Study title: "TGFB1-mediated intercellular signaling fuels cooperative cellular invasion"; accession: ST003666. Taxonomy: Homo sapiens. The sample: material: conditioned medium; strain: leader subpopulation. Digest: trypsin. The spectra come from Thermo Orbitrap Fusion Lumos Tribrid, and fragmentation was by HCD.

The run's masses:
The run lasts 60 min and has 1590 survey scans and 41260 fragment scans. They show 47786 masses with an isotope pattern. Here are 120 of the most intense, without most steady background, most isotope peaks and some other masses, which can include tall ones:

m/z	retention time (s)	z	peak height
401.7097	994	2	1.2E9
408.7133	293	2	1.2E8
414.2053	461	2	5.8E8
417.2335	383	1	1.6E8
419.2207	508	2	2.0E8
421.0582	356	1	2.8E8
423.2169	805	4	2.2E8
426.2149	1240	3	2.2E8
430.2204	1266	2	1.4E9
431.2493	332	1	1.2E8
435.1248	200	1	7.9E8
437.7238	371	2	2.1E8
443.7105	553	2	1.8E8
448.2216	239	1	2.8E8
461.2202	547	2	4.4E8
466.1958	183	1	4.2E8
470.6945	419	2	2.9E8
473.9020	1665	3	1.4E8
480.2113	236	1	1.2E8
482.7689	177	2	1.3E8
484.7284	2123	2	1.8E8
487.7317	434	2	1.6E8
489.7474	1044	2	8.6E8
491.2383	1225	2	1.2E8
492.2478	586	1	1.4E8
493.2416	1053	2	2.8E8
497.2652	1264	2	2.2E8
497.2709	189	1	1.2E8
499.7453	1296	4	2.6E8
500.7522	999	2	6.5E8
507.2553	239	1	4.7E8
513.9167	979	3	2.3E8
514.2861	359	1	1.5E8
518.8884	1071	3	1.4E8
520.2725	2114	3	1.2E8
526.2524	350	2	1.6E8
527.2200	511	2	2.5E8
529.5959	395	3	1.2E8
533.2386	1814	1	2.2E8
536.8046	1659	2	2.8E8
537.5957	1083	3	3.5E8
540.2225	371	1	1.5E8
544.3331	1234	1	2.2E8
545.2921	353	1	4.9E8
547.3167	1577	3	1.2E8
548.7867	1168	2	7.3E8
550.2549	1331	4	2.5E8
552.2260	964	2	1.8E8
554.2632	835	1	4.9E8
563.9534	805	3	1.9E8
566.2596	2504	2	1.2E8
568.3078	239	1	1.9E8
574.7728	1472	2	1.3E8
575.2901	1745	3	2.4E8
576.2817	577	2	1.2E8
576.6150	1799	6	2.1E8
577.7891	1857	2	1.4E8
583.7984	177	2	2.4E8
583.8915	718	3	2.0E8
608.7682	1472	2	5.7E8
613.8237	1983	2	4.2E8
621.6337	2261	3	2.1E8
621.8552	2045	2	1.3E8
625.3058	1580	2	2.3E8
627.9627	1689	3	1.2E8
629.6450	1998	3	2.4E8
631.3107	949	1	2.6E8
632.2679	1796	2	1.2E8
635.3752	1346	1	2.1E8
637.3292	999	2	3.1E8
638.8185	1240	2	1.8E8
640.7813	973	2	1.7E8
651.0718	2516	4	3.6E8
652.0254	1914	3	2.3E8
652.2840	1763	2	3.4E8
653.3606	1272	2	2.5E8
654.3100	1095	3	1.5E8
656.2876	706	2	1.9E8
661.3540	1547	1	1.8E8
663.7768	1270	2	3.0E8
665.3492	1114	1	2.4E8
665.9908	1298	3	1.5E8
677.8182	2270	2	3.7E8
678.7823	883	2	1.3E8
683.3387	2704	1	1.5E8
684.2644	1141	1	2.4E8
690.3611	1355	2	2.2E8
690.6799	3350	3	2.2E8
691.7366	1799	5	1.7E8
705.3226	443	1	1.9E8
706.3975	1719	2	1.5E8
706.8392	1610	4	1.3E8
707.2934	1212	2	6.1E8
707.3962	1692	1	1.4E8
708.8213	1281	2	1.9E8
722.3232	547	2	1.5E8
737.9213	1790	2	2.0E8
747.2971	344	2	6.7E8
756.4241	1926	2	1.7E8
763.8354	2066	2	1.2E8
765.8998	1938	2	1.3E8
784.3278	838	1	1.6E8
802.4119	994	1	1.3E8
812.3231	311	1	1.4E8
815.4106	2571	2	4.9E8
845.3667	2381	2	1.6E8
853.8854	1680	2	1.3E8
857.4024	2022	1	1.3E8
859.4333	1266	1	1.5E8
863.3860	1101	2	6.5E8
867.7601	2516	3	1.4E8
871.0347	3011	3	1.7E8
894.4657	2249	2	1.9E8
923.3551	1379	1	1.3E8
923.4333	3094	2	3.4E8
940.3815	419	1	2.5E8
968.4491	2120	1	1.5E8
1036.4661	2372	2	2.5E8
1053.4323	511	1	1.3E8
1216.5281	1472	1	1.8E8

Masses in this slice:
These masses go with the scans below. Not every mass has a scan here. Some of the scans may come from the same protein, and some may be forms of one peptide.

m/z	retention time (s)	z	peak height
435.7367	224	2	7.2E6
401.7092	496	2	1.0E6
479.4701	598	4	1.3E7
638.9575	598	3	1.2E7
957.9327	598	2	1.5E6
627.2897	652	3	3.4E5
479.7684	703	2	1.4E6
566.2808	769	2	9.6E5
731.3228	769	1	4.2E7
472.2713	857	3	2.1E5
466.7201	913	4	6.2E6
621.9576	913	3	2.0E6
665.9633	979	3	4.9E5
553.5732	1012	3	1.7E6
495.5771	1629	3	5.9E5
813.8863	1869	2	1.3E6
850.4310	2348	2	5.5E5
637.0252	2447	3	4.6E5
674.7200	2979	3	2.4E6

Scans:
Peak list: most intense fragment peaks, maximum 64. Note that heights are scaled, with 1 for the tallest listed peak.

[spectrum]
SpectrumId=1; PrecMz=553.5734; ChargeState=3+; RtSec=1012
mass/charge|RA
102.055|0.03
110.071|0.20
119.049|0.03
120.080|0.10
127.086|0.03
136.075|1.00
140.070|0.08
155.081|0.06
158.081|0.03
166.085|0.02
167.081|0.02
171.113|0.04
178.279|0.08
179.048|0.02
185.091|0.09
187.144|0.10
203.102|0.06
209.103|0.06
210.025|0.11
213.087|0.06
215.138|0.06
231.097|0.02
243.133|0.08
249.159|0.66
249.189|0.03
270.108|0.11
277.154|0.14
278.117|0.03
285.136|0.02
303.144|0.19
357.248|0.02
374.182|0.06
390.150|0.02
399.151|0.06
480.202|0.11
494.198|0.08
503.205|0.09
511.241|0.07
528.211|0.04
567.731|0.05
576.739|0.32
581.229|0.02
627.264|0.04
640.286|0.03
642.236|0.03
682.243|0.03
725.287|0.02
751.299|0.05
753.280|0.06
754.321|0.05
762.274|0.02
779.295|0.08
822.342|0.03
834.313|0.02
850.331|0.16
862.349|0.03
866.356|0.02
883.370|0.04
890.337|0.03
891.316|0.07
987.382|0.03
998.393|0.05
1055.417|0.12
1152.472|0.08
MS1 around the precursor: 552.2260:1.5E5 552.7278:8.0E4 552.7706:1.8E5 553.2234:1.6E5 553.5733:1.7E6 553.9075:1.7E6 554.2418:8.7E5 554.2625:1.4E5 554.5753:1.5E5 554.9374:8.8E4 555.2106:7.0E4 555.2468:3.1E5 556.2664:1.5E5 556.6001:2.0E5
Ion assignments:
102.055 imm(E)
110.071 imm(H)
120.080 imm(F)
127.086 internal PG-CO
136.075 imm(Y)
155.081 internal PG
166.085 y(1)
203.102 internal ET-CO
209.103 internal HA
213.087 internal ET-H2O
215.138 internal LE-CO
231.097 internal ET
243.133 internal LE
249.159 a(2)
270.108 internal PGD
277.154 b(2)
285.136 y(2)-H2O
303.144 y(2)
374.182 y(3)
399.151 internal PGDE
511.241 y(4)
528.211 y(9)++
567.731 y(10)-H2O++
576.739 y(10)++
627.264 y(11)++
640.286 y(5)
642.236 internal PGDENE
754.321 y(6)
883.370 y(7)
998.393 y(8)
1055.417 y(9)
1152.472 y(10)
Interpretation: YLETPGDENEHAHF
Match probability: 0.99
Competing matches: none in contention

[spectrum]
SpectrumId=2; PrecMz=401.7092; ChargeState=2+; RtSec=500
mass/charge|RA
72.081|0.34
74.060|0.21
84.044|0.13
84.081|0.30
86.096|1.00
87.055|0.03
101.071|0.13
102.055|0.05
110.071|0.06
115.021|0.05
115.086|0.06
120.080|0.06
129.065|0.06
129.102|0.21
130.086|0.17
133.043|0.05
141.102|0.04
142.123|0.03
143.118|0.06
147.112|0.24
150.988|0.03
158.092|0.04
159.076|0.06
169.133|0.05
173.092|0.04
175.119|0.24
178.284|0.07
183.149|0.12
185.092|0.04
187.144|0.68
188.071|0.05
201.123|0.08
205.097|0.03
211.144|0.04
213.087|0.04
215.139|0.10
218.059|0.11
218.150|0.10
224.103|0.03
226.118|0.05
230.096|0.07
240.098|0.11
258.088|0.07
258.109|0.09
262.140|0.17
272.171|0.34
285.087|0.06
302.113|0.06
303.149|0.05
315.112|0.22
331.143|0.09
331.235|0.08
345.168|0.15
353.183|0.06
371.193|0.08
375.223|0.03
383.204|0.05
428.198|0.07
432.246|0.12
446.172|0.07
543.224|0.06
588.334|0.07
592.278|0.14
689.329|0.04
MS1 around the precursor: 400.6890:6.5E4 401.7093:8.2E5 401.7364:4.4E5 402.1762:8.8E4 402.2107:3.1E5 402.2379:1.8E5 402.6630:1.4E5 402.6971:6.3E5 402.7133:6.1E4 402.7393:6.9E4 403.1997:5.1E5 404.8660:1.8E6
Ion assignments:
84.081 imm(K-NH3)
86.096 imm(L/I)
129.102 y(1)-H2O
130.086 y(1)-NH3
133.043 imm(C(cam))
147.112 y(1)
183.149 a(2)
211.144 b(2)
262.140 y(2)
315.112 internal PC(+57.02)G
331.143 internal C(+57.02)GI
345.168 y(6)++
375.223 y(3)
428.198 b(4)
432.246 y(4)
446.172 internal C(+57.02)GID
543.224 internal PC(+57.02)GID
592.278 y(5)
689.329 y(6)
Interpretation: LPC(+57.02)GIDK
Match probability: 0.99
Competing matches: none in contention

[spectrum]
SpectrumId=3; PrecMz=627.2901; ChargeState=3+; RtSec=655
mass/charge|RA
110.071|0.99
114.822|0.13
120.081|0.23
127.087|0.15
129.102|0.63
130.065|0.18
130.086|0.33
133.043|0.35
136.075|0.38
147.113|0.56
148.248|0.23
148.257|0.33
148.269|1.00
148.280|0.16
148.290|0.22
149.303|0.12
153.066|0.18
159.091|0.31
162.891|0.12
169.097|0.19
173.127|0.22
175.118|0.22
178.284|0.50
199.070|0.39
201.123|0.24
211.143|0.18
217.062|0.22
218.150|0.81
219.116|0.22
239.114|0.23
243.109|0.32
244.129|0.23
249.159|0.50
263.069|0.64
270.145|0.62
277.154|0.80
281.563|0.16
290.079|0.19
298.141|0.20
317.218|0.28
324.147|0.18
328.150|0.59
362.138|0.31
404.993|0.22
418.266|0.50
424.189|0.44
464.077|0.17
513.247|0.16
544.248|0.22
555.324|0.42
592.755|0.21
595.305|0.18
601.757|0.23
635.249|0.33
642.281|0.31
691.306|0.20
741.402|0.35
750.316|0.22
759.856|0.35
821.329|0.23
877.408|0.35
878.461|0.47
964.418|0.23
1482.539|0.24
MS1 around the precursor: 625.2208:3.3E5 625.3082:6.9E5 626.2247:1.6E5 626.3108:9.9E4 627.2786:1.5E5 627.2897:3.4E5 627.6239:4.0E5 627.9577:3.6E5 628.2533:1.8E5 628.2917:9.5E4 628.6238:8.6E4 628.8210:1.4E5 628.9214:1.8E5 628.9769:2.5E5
Ion assignments:
110.071 imm(H)
129.102 y(1)-H2O
130.086 y(1)-NH3
133.043 imm(C(cam))
147.113 y(1)
159.091 imm(W)
199.070 b(2)-CH4SO
201.123 y(2)-NH3
218.150 y(2)
263.069 b(2)
298.141 b(3)-CH4SO
317.218 y(3)
362.138 b(3)
418.266 y(4)
555.324 y(5)
741.402 y(6)
878.461 y(7)
Interpretation: M(+15.99)DVC(+57.02)ETHLHWHTVAK
Match probability: 0.99
Competing matches: none in contention

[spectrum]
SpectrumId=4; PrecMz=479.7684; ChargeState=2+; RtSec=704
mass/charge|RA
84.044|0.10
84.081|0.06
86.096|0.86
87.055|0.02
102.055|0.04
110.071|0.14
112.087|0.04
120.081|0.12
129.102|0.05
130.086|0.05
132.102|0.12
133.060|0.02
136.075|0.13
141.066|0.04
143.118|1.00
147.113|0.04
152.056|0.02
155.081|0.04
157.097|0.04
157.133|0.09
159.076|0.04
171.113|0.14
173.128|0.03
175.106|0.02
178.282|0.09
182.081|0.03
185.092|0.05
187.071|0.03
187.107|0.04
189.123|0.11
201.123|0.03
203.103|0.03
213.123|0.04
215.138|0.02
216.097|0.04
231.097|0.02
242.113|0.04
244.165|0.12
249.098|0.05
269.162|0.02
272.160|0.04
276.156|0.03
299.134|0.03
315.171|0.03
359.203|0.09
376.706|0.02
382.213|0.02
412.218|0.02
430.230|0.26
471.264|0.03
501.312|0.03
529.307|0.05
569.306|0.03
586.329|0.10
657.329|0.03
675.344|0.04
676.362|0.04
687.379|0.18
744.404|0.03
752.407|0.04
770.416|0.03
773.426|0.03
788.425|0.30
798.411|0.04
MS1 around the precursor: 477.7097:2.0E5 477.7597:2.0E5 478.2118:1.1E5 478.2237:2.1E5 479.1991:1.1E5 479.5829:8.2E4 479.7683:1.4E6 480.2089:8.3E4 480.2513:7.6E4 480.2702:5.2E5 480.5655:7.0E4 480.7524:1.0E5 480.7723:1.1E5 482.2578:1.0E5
Ion assignments:
86.096 imm(L/I)
112.087 imm(R-NH3)
132.102 y(1)
143.118 a(2)
155.081 internal PG
171.113 b(2)
175.106 internal TT-CO
185.092 internal TT-H2O
189.123 y(2)
203.103 internal TT
215.138 internal LT
242.113 internal PGS
244.165 a(3)
272.160 b(3)
276.156 y(3)
299.134 internal PGSG
359.203 internal TTR
376.706 b(8)-H2O++
412.218 y(5)-H2O
430.230 y(5)
501.312 a(5)
529.307 b(5)
569.306 y(6)-NH3
586.329 y(6)
687.379 y(7)
752.407 b(8)-H2O
770.416 b(8)
788.425 y(8)
Interpretation: GLTTRPGSGL
Match probability: 0.99
Competing matches: none in contention

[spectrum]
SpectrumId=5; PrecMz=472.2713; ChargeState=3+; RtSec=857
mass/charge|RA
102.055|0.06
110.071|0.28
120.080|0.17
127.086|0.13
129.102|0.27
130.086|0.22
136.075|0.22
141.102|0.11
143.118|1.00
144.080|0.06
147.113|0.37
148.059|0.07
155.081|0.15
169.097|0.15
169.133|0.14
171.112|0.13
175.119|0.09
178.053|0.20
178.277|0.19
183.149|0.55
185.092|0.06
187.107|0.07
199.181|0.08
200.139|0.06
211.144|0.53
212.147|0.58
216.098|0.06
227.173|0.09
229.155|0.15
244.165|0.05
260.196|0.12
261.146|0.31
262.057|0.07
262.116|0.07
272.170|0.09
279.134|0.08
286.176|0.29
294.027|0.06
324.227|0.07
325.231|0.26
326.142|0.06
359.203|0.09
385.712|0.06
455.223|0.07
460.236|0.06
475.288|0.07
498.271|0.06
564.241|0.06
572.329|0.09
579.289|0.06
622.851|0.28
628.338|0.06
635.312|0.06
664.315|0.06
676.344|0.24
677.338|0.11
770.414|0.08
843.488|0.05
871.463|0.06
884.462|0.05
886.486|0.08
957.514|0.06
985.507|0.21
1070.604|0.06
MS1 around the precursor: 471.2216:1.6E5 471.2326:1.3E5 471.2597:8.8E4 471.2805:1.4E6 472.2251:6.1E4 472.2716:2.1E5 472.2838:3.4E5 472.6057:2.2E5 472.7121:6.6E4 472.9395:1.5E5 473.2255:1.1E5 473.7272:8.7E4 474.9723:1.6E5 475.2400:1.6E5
Against scan 4, the neutral mass is about 456.27 Da heavier. The peaks in common include that scan's b(2) and b(8). Moved by the same mass: that scan's y(5) to 886.486 (y(9) here).
Ion assignments:
129.102 y(1)-H2O
130.086 y(1)-NH3
143.118 a(2)
147.113 y(1)
171.112 b(2)
244.165 a(3)
260.196 y(2)
286.176 y(5)-NH3++
359.203 internal TTR
385.712 b(8)++
475.288 y(4)
572.329 y(11)++
622.851 y(12)++
770.414 b(8)
886.486 y(9)
Interpretation: GLTTRPGSGLTNIK
Match probability: 0.99
Competing matches: none in contention

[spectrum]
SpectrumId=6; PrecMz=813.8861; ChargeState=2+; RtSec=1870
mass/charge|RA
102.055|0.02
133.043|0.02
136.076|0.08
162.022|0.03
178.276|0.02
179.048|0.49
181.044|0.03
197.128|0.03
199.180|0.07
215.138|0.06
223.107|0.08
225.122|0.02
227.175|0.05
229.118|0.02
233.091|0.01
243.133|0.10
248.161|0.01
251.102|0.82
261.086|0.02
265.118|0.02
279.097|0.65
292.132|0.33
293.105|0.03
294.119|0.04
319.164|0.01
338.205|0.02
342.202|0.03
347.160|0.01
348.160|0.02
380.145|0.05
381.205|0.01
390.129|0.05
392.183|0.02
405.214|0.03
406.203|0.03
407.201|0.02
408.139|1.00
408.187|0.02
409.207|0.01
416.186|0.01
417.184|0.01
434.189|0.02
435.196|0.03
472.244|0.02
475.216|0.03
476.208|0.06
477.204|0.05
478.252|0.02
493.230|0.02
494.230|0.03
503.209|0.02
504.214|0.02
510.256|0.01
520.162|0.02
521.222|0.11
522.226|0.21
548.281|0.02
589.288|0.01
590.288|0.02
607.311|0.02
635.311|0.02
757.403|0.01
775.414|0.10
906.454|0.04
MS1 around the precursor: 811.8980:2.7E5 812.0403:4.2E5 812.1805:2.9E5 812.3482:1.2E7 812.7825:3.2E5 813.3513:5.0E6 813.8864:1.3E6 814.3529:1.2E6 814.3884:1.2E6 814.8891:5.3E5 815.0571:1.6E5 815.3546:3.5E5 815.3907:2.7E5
Ion assignments:
102.055 imm(E)
136.076 imm(Y)
223.107 a(2)
233.091 b(2)-H2O
248.161 y(2)
251.102 b(2)
478.252 y(4)
520.162 b(5)-NH3
757.403 y(7)-H2O
775.414 y(7)
906.454 y(8)
Interpretation: SYGNDALMPSLTETK
Match probability: 0.45
Competing matches: other 0.55

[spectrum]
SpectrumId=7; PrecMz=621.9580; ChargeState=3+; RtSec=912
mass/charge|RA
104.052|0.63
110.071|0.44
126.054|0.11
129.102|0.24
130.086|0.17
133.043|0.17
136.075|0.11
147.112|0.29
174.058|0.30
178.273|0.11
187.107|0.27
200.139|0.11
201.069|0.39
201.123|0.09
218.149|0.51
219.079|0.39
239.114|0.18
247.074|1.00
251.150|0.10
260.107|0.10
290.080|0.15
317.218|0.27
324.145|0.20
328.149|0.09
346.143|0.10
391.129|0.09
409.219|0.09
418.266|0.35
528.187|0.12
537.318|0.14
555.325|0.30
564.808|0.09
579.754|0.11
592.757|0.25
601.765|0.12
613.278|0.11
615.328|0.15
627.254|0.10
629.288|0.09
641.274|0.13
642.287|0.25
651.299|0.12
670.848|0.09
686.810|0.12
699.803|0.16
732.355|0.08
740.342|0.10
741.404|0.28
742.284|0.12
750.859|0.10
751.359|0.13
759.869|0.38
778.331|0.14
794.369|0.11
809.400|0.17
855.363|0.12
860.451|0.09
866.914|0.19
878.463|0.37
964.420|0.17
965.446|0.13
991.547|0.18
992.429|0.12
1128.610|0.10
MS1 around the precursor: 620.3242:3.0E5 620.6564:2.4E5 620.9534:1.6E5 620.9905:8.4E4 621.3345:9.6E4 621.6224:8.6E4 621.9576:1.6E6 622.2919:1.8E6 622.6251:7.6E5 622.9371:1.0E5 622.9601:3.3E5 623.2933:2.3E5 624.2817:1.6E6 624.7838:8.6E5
Against scan 3, the neutral mass is about 16.00 Da lighter. Shared peaks include that scan's y(1), y(2), y(3), y(4), y(5), y(6) and y(7). Moved by the same mass: that scan's b(2) to 247.074, b(3) to 346.143.
Ion assignments:
104.052 imm(M)
110.071 imm(H)
129.102 y(1)-H2O
130.086 y(1)-NH3
133.043 imm(C(cam))
147.112 y(1)
200.139 y(2)-H2O
201.123 y(2)-NH3
218.149 y(2)
219.079 a(2)
239.114 internal TH
247.074 b(2)
251.150 internal HL
260.107 internal VC(+57.02)
290.080 internal C(+57.02)E
317.218 y(3)
324.145 internal HW
346.143 b(3)
391.129 internal C(+57.02)ET
409.219 internal HTVA
418.266 y(4)
528.187 internal C(+57.02)ETH
537.318 y(5)-H2O
555.325 y(5)
564.808 y(9)++
615.328 y(10)++
670.848 y(11)-H2O++
741.404 y(6)
750.859 y(12)-H2O++
751.359 y(12)-NH3++
759.869 y(12)++
809.400 y(13)++
860.451 y(7)-H2O
866.914 y(14)++
878.463 y(7)
991.547 y(8)
1128.610 y(9)
Interpretation: MDVC(+57.02)ETHLHWHTVAK
Match probability: 0.99
Competing matches: none in contention

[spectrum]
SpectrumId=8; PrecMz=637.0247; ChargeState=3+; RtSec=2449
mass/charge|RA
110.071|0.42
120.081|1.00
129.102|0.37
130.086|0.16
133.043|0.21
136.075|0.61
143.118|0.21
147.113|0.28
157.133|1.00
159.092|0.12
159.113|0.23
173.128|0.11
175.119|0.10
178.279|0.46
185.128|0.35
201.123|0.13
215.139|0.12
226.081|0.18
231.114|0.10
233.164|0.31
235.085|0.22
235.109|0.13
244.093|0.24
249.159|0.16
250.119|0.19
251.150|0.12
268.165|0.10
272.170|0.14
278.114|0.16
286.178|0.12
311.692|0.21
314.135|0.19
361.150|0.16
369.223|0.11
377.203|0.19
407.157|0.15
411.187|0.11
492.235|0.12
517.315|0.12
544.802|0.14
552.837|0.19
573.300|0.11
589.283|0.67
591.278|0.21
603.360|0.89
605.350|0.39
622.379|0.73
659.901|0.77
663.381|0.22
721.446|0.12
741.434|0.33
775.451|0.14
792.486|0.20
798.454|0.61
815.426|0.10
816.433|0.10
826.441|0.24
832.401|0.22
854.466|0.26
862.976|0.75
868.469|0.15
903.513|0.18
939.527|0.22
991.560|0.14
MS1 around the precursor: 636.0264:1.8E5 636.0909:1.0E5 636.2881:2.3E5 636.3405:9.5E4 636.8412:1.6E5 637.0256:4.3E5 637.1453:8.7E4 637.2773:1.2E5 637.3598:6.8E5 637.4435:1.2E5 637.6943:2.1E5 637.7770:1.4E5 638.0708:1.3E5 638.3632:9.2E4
Ion assignments:
136.075 imm(Y)
157.133 a(2)
175.119 y(1)
185.128 b(2)
215.139 internal IT
226.081 internal EN-H2O
244.093 internal EN
250.119 internal NY-CO
268.165 internal AVP
272.170 y(2)
278.114 internal NY
286.178 a(3)
311.692 y(5)++
407.157 internal ENY
411.187 b(4)-NH3
517.315 y(9)++
552.837 y(10)++
591.278 b(5)
603.360 y(11)++
605.350 y(5)-NH3
622.379 y(5)
659.901 y(12)++
721.446 y(6)
741.434 y(13)++
775.451 y(7)-NH3
792.486 y(7)
798.454 y(14)++
854.466 y(15)-NH3++
862.976 y(15)++
903.513 y(8)-NH3
Interpretation: ALENYITALQAVPPRPR
Match probability: 0.99
Competing matches: none in contention

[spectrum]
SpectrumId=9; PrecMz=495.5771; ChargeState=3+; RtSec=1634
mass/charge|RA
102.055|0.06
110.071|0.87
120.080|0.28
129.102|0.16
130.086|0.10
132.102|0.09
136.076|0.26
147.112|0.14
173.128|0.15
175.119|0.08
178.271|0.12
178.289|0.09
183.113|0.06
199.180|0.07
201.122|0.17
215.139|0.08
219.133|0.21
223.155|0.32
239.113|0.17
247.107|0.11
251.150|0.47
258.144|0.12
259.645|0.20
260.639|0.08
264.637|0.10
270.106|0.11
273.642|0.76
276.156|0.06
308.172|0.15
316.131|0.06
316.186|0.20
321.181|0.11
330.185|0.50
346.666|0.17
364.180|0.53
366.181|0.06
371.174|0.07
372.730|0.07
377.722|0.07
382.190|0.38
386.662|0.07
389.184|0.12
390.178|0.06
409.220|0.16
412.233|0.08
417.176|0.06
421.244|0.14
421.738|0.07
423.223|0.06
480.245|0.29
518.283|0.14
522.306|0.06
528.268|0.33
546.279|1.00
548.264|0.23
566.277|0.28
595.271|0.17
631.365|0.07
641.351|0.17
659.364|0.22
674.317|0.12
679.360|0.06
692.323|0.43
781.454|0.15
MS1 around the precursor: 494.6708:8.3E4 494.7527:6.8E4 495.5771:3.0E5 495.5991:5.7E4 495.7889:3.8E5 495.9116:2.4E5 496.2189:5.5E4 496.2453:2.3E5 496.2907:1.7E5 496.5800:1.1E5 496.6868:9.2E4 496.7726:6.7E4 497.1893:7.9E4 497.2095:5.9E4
Ion assignments:
102.055 imm(E)
110.071 imm(H)
120.080 imm(F)
129.102 y(1)-H2O
130.086 y(1)-NH3
147.112 y(1)
173.128 internal SL-CO
183.113 internal SL-H2O
201.122 internal SL
223.155 a(2)
251.150 b(2)
258.144 y(2)-H2O
270.106 internal PDG
276.156 y(2)
316.131 internal MPS
346.666 y(6)++
364.180 b(3)-H2O
382.190 b(3)
417.176 internal PDGF
423.223 y(3)
480.245 y(4)
548.264 b(5)-H2O
566.277 b(5)
595.271 y(5)
674.317 y(6)-H2O
679.360 b(6)
692.323 y(6)
Interpretation: HIMPSLNPDGFEK
Match probability: 0.99
Competing matches: none in contention

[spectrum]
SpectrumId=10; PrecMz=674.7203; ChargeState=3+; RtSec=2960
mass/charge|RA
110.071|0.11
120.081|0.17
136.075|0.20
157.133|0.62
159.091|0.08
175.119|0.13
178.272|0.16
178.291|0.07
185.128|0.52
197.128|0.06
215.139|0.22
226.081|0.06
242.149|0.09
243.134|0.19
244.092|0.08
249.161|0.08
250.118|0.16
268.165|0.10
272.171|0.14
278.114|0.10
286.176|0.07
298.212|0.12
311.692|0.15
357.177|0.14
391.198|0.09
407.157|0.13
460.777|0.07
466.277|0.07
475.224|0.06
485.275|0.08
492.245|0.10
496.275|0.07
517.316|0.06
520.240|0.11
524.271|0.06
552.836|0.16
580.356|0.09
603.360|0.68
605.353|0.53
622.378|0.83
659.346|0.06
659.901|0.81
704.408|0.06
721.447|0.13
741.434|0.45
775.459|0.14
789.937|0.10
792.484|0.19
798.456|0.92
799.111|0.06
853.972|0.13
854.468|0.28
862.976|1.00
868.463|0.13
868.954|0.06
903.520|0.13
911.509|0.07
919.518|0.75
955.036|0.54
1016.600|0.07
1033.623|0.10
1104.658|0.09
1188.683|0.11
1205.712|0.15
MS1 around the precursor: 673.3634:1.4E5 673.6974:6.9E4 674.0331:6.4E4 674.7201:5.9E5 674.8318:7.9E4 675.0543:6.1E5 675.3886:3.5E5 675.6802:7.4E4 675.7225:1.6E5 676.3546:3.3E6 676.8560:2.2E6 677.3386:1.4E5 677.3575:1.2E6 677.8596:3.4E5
Compared with scan 8, the neutral mass is about 113.09 Da heavier. The peaks in common include that scan's y(7), y(9)++, y(10)++, y(11)++, y(12)++, y(13)++, y(14)++ and y(15)++. Moved by the same mass: that scan's b(2) to 298.212 (b(3) here).
Ion assignments:
136.075 imm(Y)
157.133 a(2)
175.119 y(1)
185.128 b(2)
197.128 internal VP
215.139 internal IT
226.081 internal EN-H2O
242.149 internal LQ
243.134 internal LE
244.092 internal EN
250.118 internal NY-CO
268.165 internal AVP
272.171 y(2)
278.114 internal NY
286.176 internal ITA
298.212 b(3)
311.692 y(5)++
357.177 internal LEN
391.198 internal NYI
407.157 internal ENY
460.777 y(8)++
492.245 internal NYIT
517.316 y(9)++
520.240 internal LENY
524.271 b(5)-NH3
552.836 y(10)++
603.360 y(11)++
605.353 y(5)-NH3
622.378 y(5)
659.901 y(12)++
721.447 y(6)
741.434 y(13)++
775.459 y(7)-NH3
789.937 y(14)-NH3++
792.484 y(7)
798.456 y(14)++
853.972 y(15)-H2O++
854.468 y(15)-NH3++
862.976 y(15)++
903.520 y(8)-NH3
919.518 y(16)++
955.036 y(17)++
1016.600 y(9)-NH3
1033.623 y(9)
1104.658 y(10)
1188.683 y(11)-NH3
1205.712 y(11)
Interpretation: LALENYITALQAVPPRPR
Match probability: 0.99
Competing matches: none in contention

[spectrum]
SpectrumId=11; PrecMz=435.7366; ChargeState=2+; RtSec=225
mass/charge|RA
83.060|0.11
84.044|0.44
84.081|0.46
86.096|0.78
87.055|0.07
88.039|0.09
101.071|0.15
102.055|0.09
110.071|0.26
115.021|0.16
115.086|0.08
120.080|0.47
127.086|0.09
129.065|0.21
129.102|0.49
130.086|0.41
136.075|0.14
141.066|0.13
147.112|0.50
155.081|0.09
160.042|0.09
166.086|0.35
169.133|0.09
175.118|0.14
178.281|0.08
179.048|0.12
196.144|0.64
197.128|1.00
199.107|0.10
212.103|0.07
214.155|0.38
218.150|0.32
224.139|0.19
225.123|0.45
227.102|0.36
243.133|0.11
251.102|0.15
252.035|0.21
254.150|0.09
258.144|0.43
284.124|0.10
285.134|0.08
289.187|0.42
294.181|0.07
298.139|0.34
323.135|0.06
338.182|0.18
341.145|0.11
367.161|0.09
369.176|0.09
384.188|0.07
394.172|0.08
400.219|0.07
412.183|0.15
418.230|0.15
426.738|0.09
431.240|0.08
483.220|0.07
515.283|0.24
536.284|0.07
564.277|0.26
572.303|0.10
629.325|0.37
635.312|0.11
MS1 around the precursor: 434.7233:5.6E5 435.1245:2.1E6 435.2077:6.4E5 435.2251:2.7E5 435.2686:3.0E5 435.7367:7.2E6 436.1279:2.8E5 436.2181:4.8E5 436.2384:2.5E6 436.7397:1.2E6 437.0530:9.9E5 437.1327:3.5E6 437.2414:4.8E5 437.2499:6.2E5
Ion assignments:
84.044 imm(E-H2O)
84.081 imm(K-NH3)
86.096 imm(L/I)
101.071 a(1)
102.055 imm(E)
129.102 y(1)-H2O
130.086 y(1)-NH3
147.112 y(1)
212.103 internal GGP
214.155 a(2)
218.150 y(2)
224.139 b(2)-H2O
225.123 b(2)-NH3
258.144 y(5)++
284.124 internal GPE
289.187 y(3)
298.139 internal PEA
338.182 b(4)-H2O
341.145 internal GGPE
369.176 internal PEAA
400.219 y(4)-H2O
418.230 y(4)
515.283 y(5)
564.277 b(6)-H2O
572.303 y(6)
629.325 y(7)
635.312 b(7)-H2O
Interpretation: QLGGPEAAK
Match probability: 0.99
Competing matches: none in contention

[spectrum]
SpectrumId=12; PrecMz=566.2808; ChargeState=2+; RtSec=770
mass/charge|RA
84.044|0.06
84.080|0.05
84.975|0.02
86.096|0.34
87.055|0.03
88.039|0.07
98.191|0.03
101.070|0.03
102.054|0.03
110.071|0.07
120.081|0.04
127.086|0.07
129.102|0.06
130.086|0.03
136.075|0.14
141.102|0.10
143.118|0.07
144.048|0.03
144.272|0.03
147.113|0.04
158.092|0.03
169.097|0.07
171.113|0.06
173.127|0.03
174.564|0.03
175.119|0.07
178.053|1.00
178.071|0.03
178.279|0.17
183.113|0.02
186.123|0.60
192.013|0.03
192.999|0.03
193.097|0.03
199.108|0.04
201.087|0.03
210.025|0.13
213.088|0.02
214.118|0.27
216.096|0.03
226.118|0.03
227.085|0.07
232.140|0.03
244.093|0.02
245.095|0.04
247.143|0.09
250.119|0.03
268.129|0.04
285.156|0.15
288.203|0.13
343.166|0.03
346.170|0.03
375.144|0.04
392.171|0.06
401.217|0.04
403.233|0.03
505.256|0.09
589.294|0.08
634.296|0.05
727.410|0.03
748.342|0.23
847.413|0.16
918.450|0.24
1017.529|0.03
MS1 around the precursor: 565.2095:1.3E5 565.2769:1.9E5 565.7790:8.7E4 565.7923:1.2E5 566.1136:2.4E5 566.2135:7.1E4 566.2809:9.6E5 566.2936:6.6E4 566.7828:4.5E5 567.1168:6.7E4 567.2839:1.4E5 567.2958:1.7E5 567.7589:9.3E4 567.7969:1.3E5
Ion assignments:
84.044 imm(E-H2O)
86.096 imm(L/I)
87.055 a(1)
102.054 imm(E)
143.118 internal VA-CO
158.092 y(1)-NH3
171.113 internal VA
175.119 y(1)
186.123 a(2)
214.118 b(2)
216.096 internal NE-CO
232.140 y(2)
244.093 internal NE
268.129 b(3)-NH3
285.156 b(3)
375.144 y(3)-NH3
392.171 y(3)
505.256 y(4)
634.296 y(5)
748.342 y(6)
847.413 y(7)
918.450 y(8)
Interpretation: NVAVNELC(+57.02)GR
Match probability: 0.99
Competing matches: none in contention

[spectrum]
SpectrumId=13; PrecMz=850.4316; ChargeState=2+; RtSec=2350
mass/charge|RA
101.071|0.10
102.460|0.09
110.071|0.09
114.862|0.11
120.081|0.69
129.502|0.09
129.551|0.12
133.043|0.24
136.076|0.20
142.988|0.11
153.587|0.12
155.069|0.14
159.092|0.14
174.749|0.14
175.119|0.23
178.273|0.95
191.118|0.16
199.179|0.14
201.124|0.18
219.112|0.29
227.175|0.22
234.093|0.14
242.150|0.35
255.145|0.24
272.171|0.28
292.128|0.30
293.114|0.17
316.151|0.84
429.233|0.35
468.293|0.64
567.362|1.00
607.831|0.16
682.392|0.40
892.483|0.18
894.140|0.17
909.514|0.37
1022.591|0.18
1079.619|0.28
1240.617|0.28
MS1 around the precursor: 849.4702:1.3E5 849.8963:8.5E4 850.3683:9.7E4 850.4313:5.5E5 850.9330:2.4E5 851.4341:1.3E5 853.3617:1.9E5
Ion assignments:
101.071 imm(Q)
120.081 imm(F)
133.043 imm(C(cam))
175.119 y(1)
191.118 a(2)
219.112 b(2)
242.150 internal LQ
255.145 y(2)-NH3
272.171 y(2)
468.293 y(4)
567.362 y(5)
682.392 y(6)
892.483 y(8)-NH3
909.514 y(8)
1022.591 y(9)
1079.619 y(10)
Interpretation: AFAGNC(+57.02)GLQVDVPVPR
Match probability: 0.99
Competing matches: none in contention

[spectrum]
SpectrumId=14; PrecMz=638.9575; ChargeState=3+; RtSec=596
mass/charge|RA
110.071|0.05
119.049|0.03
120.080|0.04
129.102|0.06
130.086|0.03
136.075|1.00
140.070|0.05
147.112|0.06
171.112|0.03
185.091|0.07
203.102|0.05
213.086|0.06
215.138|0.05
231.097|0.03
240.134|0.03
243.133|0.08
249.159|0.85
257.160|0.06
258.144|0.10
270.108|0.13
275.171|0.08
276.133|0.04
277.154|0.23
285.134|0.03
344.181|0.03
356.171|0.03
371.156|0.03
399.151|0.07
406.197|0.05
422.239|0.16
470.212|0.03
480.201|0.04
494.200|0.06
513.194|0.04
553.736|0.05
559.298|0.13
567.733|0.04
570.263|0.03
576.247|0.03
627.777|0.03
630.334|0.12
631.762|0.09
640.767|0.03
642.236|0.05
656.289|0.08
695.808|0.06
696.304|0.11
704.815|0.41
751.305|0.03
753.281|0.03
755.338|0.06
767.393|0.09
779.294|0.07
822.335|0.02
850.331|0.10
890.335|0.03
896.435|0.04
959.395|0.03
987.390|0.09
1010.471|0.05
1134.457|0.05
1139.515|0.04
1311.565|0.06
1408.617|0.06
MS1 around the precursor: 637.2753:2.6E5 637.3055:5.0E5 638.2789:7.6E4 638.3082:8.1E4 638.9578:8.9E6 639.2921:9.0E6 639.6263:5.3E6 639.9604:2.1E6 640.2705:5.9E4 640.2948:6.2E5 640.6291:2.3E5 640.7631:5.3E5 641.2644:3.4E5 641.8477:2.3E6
Against scan 1, this peptide measures about 256.15 Da heavier. Recurring here: scan 1's b(2). Shifted by that mass: scan 1's y(1) to 422.239 (y(3) here), y(2) to 559.298 (y(4) here), y(3) to 630.334 (y(5) here), y(4) to 767.393 (y(6) here), y(5) to 896.435 (y(7) here).
Ion assignments:
110.071 imm(H)
120.080 imm(F)
129.102 y(1)-H2O
130.086 y(1)-NH3
136.075 imm(Y)
147.112 y(1)
203.102 internal ET-CO
213.086 internal ET-H2O
215.138 internal LE-CO
231.097 internal ET
243.133 internal LE
249.159 a(2)
257.160 y(2)-H2O
258.144 y(2)-NH3
270.108 internal PGD
275.171 y(2)
276.133 internal FQ
277.154 b(2)
285.134 internal HF
344.181 internal LET
356.171 internal AHF
371.156 internal TPGD
399.151 internal PGDE
406.197 b(3)
422.239 y(3)
513.194 internal PGDEN
559.298 y(4)
570.263 y(9)++
627.777 y(10)++
630.334 y(5)
642.236 internal PGDENE
656.289 y(11)++
695.808 y(12)-H2O++
696.304 y(12)-NH3++
704.815 y(12)++
755.338 y(13)++
767.393 y(6)
896.435 y(7)
1010.471 y(8)
1139.515 y(9)
1311.565 y(11)
1408.617 y(12)
Interpretation: YLETPGDENEHAHFQK
Match probability: 0.99
Competing matches: none in contention

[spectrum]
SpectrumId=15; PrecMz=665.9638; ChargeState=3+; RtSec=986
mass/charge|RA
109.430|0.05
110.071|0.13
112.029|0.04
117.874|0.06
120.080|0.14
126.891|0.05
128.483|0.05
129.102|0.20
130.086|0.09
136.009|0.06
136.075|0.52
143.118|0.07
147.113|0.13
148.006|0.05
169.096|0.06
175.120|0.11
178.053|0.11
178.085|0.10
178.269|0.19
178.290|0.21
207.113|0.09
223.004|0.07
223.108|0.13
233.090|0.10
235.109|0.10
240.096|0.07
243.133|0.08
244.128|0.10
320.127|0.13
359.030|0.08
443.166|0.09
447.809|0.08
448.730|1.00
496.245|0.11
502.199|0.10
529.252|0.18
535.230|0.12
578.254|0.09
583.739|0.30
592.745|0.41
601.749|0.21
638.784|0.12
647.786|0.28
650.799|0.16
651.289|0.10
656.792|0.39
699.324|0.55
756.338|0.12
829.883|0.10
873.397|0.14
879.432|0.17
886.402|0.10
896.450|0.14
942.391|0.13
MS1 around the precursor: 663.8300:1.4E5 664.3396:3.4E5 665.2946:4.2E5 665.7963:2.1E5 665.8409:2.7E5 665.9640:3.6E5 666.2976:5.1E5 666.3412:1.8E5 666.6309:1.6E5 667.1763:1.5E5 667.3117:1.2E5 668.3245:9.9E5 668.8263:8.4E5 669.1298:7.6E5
Ion assignments:
120.080 imm(F)
136.075 imm(Y)
169.096 internal PA
175.120 y(1)
207.113 internal SF-CO
223.108 a(2)
233.090 b(2)-H2O
235.109 internal SF
320.127 b(3)-H2O
448.730 y(7)++
502.199 internal PAMSD
529.252 y(4)
650.799 y(11)++
699.324 y(12)++
756.338 y(13)++
829.883 y(14)++
873.397 y(15)++
879.432 y(7)-NH3
896.450 y(7)
Interpretation: YSSFNPAMSDPNRPPC(+57.02)R
Match probability: 0.99
Competing matches: none in contention

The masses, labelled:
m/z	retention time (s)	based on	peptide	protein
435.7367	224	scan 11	QLGGPEAAK	HSPB1
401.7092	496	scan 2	LPC(+57.02)GIDK	APP
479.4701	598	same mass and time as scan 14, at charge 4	YLETPGDENEHAHFQK	APP
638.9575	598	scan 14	YLETPGDENEHAHFQK	APP
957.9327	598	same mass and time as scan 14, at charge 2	YLETPGDENEHAHFQK	APP
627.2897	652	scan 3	M(+15.99)DVC(+57.02)ETHLHWHTVAK	APP
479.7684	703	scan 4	GLTTRPGSGL	APP
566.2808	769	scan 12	NVAVNELC(+57.02)GR	ZYX
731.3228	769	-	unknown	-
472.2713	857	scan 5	GLTTRPGSGLTNIK	APP
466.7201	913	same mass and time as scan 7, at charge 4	MDVC(+57.02)ETHLHWHTVAK	APP
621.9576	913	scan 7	MDVC(+57.02)ETHLHWHTVAK	APP
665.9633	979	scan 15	YSSFNPAMSDPNRPPC(+57.02)R	CPE
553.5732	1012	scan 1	YLETPGDENEHAHF	APP
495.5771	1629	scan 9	HIMPSLNPDGFEK	CPE
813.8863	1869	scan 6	SYGNDALMPSLTETK (only a guess)	APP, if the peptide is right
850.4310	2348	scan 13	AFAGNC(+57.02)GLQVDVPVPR	PFAS
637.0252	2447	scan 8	ALENYITALQAVPPRPR	APP
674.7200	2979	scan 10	LALENYITALQAVPPRPR	APP

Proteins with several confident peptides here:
- Scans 1, 2, 3, 4, 5, 7, 8, 10 and 14: 8 peptides of Amyloid-beta precursor protein (APP, P05067). These scans cover residues 141-155, 172-178, 378-393, 471-488 and 649-662 of its 770 residues. Scan 6 may belong here too.
- Scans 9 and 15: 2 peptides of Carboxypeptidase E (CPE, P16870). These scans cover residues 152-164 and 285-301 of its 476 residues.